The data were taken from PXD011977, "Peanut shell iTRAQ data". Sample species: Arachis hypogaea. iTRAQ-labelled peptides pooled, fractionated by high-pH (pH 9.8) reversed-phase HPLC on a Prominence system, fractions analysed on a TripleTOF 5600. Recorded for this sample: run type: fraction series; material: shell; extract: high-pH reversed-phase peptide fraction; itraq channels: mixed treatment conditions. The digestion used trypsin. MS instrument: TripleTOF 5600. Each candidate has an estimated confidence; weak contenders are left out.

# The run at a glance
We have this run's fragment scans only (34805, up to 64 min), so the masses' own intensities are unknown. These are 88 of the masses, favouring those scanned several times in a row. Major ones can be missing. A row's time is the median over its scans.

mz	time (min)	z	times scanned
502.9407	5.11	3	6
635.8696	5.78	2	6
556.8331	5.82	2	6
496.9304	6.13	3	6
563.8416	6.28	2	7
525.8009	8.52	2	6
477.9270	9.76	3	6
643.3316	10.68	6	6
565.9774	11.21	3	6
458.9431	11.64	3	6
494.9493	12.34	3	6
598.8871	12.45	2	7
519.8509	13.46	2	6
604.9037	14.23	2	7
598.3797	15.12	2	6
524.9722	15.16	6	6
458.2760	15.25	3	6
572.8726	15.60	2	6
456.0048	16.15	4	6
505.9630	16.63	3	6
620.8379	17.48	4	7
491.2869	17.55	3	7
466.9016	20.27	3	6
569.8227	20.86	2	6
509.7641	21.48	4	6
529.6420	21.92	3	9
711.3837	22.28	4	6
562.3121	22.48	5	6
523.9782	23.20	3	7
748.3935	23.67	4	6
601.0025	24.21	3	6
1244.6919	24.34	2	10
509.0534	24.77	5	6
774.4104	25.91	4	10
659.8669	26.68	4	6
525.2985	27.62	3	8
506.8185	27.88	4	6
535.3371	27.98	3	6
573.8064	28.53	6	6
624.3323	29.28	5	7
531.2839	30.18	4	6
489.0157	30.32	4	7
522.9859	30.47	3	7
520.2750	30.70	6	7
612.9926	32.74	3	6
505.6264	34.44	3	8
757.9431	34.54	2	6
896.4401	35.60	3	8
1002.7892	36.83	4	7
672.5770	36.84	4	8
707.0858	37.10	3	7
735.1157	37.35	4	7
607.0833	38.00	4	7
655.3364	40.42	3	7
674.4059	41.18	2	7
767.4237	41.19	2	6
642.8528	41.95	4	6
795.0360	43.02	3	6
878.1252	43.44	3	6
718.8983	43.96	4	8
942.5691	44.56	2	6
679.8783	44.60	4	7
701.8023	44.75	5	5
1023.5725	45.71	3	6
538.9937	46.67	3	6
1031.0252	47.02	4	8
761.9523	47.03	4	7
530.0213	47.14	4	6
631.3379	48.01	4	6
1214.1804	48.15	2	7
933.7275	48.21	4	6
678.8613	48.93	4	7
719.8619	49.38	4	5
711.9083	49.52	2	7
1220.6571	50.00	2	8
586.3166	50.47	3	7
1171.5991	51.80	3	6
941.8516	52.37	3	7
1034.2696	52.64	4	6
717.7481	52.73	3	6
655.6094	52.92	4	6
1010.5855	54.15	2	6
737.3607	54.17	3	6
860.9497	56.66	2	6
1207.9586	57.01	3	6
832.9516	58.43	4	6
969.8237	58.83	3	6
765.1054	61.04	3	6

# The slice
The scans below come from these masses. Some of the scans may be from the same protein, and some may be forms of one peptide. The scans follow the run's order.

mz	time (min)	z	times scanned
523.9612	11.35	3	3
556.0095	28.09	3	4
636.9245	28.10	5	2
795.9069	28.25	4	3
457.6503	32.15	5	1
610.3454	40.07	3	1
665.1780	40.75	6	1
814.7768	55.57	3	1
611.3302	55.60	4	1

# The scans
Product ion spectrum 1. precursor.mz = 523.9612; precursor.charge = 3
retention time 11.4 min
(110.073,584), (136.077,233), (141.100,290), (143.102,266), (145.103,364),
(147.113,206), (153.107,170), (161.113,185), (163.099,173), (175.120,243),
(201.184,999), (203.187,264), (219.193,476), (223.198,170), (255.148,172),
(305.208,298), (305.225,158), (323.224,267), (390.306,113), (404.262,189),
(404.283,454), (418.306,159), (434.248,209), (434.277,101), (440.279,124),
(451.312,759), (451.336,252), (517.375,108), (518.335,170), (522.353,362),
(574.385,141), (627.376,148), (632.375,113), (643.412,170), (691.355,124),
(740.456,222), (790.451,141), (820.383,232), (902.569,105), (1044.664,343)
Assigned peaks: y1 = 451.312, y2 = 522.353, b1 = 404.283, b2 = 517.375, b3 = 574.385, b5 = 790.451, b4-H2O = 643.412
Sequence: [+304.2054]-VLGSEEEAK[+304.2054]
Match probability: 0.99

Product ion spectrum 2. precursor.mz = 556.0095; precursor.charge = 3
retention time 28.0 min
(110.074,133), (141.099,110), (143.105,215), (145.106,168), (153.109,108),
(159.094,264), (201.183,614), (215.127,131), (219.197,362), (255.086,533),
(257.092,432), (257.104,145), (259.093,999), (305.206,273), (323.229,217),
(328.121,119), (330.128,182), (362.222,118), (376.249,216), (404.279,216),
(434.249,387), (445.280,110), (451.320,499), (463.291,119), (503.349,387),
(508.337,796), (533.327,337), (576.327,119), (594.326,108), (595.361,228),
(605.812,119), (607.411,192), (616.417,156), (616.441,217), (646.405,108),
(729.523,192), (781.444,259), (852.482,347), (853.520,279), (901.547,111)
Assigned peaks: y1 = 451.320, y2 = 508.337, y3 = 607.411, b1 = 404.279, b2 = 503.349, b3 = 616.441, b4 = 729.523
Sequence: [+304.2054]-VVLIGDSAVGK[+304.2054]
Match probability: 0.98

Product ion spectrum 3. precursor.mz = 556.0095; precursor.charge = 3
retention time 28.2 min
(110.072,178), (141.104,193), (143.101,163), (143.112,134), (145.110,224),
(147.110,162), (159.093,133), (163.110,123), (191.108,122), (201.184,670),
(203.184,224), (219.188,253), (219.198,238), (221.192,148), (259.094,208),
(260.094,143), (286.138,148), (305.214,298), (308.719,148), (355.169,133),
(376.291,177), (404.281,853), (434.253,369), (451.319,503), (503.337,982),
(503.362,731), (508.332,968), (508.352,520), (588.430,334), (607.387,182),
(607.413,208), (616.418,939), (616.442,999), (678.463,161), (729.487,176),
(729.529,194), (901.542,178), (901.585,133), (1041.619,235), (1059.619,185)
The same precursor as scan 2 and at about the same time. The peaks in common include scan 2's b1, b3, b4, y1, y2 and y3.
Assigned peaks: y1 = 451.319, y2 = 508.332, y3 = 607.413, b1 = 404.281, b3 = 616.442, b4 = 729.529, b8 = 1059.619, b8-H2O = 1041.619, a1 = 376.291, a3 = 588.430, int(IGD) = 286.138, whole tag = 305.214
Sequence: [+304.2054]-VVLIGDSAVGK[+304.2054]
Match probability: 0.99

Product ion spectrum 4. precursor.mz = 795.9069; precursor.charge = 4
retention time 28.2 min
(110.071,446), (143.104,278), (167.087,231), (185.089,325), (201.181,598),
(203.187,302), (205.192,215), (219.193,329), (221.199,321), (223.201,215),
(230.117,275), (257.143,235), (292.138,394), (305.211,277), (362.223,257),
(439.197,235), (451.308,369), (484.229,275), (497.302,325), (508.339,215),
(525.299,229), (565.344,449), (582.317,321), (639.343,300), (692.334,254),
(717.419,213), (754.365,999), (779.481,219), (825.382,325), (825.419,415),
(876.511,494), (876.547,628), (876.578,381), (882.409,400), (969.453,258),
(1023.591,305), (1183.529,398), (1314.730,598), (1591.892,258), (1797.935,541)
Assigned peaks: y2 = 508.339, y5 = 779.481, y6 = 876.547, y10 = 1314.730, b2 = 525.299, b3 = 582.317, b4 = 639.343, b5 = 754.365, b6 = 825.419, b7 = 882.409, b8 = 969.453, a2 = 497.302, int(PGH) = 292.138, immonium H = 110.071, whole tag = 305.211
Sequence: [+304.2054]-GYGGN[+0.9840]AGSNTQAPSIADPGHFPTLGGK[+304.2054]
Match probability: 0.90

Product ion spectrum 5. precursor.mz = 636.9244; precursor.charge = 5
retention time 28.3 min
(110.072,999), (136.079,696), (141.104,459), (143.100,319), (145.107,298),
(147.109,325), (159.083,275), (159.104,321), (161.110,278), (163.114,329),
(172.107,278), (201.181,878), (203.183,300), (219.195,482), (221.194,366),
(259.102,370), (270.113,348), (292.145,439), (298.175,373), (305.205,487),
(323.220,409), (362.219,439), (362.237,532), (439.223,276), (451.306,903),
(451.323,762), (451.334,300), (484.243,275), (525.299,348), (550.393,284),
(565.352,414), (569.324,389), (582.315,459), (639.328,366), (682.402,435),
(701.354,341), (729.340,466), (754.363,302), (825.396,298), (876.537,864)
The same neutral mass as scan 4, at another charge and at about the same time. Recurring here: scan 4's b2, b3, b4, b5 and y6.
Assigned peaks: y1 = 451.323, y3 = 565.352, y6 = 876.537, b1 = 362.237, b2 = 525.299, b3 = 582.315, b4 = 639.328, b5 = 754.363, b6 = 825.396, int(GSN) = 259.102, int(PSI) = 298.175, immonium H = 110.072
Sequence: [+304.2054]-GYGGN[+0.9840]AGSNTQAPSIADPGHFPTLGGK[+304.2054]
Match probability: 0.90

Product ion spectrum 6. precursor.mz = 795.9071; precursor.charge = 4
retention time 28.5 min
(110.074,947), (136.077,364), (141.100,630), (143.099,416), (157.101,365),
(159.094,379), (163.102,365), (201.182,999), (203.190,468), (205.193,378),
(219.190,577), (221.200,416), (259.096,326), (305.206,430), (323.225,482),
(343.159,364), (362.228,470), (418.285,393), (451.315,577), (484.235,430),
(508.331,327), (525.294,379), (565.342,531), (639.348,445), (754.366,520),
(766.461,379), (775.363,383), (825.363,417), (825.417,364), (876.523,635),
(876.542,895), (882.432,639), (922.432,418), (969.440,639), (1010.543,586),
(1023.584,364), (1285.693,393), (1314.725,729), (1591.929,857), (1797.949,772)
The same precursor as scan 4 and at about the same time. Shared peaks include scan 4's b2, b4, b5, b6, b8, y2, y6 and y10.
Assigned peaks: y1 = 451.315, y2 = 508.331, y6 = 876.542, y10 = 1314.725, y15 = 1797.949, b1 = 362.228, b2 = 525.294, b4 = 639.348, b5 = 754.366, b6 = 825.417, b7 = 882.432, b8 = 969.440, int(PSIAD) = 484.235, immonium H = 110.074, immonium Y = 136.077
Sequence: [+304.2054]-GYGGN[+0.9840]AGSNTQAPSIADPGHFPTLGGK[+304.2054]
Match probability: 0.90

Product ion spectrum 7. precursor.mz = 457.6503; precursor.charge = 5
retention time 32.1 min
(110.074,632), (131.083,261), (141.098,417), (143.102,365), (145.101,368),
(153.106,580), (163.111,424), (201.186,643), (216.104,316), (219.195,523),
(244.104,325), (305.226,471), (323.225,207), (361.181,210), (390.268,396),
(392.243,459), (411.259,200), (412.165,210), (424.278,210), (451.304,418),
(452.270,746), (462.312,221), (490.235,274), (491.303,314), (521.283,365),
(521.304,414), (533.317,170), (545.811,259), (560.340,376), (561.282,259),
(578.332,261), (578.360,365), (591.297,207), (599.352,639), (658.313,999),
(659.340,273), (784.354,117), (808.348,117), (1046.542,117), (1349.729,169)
Assigned peaks: y3 = 361.181, y6 = 658.313, y7 2+ = 545.811, b1 = 392.243, b3-H2O = 560.340
Sequence: [+304.2054]-SVSINEFLK[+304.2054]PAEGER
Match probability: 0.90

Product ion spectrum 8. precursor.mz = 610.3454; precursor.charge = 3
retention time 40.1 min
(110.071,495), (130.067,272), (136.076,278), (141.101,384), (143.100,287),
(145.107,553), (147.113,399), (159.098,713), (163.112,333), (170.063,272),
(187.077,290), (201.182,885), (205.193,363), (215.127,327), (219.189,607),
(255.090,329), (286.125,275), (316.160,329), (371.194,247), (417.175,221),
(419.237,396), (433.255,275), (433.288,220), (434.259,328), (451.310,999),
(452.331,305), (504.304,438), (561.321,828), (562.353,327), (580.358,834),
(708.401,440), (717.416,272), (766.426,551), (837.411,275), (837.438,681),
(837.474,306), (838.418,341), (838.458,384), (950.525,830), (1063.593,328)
Assigned peaks: y1 = 451.310, y2 = 580.358, y3 = 766.426, b2 = 504.304, b3 = 561.321, b4 = 708.401, b5 = 837.438, b6 = 950.525, b7 = 1063.593, y2-H2O = 562.353
Sequence: [+304.2054]-QAGFEIIWEK[+304.2054]
Match probability: 0.99

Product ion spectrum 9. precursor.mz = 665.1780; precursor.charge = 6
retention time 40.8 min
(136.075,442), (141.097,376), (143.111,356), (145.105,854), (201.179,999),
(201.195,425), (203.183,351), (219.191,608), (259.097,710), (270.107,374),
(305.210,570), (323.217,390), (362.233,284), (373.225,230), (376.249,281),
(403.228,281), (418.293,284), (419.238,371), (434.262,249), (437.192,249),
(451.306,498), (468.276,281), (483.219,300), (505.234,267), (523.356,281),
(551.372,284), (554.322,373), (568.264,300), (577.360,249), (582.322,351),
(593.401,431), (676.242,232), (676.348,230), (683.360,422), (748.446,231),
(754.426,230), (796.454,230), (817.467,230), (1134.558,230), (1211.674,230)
Assigned peaks: no ion series assigned
Sequence: no peptide assigned

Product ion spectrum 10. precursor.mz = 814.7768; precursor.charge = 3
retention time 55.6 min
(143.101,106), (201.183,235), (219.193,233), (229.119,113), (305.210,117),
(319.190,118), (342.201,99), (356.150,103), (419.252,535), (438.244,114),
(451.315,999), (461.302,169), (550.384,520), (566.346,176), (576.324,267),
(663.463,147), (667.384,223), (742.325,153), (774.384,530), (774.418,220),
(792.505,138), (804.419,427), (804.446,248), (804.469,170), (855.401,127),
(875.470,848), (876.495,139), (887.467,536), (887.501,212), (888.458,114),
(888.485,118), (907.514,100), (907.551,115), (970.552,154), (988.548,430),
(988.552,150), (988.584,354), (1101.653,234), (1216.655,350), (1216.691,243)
Assigned peaks: y1 = 451.315, y2 = 550.384, y3 = 663.463, y4 = 792.505, y5 = 907.551, b2 = 461.302, b3 = 576.324, b5 = 804.446, b6 = 875.470, b7 = 988.552, b8 = 1101.653, b9 = 1216.655, b7-H2O = 970.552, int(LLD) = 342.201, whole tag = 305.210
Sequence: [+304.2054]-GVDLDALLDMSTDELVK[+304.2054]
Match probability: 0.99

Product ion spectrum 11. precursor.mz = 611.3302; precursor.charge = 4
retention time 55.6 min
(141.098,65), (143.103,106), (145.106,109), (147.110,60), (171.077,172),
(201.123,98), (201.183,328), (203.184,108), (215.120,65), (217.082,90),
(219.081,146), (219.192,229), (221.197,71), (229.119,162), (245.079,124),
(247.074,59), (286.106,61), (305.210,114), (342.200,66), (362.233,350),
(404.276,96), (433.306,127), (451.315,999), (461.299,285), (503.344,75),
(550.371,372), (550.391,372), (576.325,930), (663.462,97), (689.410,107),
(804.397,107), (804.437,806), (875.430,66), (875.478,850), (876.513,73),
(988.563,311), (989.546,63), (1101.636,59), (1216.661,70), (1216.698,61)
Same neutral mass as scan 10, at another charge and at about the same time. The peaks in common include that scan's b5, b6, b7, b8, b9, y1, y2 and y3.
Assigned peaks: y1 = 451.315, y2 = 550.391, y3 = 663.462, b1 = 362.233, b2 = 461.299, b3 = 576.325, b4 = 689.410, b5 = 804.437, b6 = 875.478, b7 = 988.563, b8 = 1101.636, b9 = 1216.661, a2 = 433.306, int(DL-CO) = 201.123, int(TD) = 217.082, int(DL) = 229.119, int(DM) = 247.074, int(LLD) = 342.200, whole tag = 305.210
Sequence: [+304.2054]-GVDLDALLDMSTDELVK[+304.2054]
Match probability: 0.99

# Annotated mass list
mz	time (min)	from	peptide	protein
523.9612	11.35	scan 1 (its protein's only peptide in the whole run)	[+304.2054]-VLGSEEEAK[+304.2054]	MORF/ORRM1/DAG-like MORF domain-containing protein (A0A445EM34) (rests on one peptide)
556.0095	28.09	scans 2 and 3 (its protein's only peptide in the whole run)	[+304.2054]-VVLIGDSAVGK[+304.2054]	Ras-related protein (A0A445DMY3) (rests on one peptide)
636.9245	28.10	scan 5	[+304.2054]-GYGGN[+0.9840]AGSNTQAPSIADPGHFPTLGGK[+304.2054]	Hyaluronan/mRNA-binding protein domain-containing protein (A0A444XDN9)
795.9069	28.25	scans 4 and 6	[+304.2054]-GYGGN[+0.9840]AGSNTQAPSIADPGHFPTLGGK[+304.2054]	Hyaluronan/mRNA-binding protein domain-containing protein (A0A444XDN9)
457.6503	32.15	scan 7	[+304.2054]-SVSINEFLK[+304.2054]PAEGER	Hyaluronan/mRNA-binding protein domain-containing protein (A0A444XDN9)
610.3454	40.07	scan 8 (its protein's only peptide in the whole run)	[+304.2054]-QAGFEIIWEK[+304.2054]	Methyltransferase (A0A445DWC1) (rests on one peptide)
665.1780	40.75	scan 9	not assigned	-
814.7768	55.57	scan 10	[+304.2054]-GVDLDALLDMSTDELVK[+304.2054]	Protein FAR1-RELATED SEQUENCE (A0A445CKC1)
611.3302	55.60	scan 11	[+304.2054]-GVDLDALLDMSTDELVK[+304.2054]	Protein FAR1-RELATED SEQUENCE (A0A445CKC1)

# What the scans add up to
- Scans 4, 5, 6 and 7: 2 peptides of Hyaluronan/mRNA-binding protein domain-containing protein (Ahy_B09g095376, A0A444XDN9). These scans cover residues 309-323 and 339-365 of its 365 residues.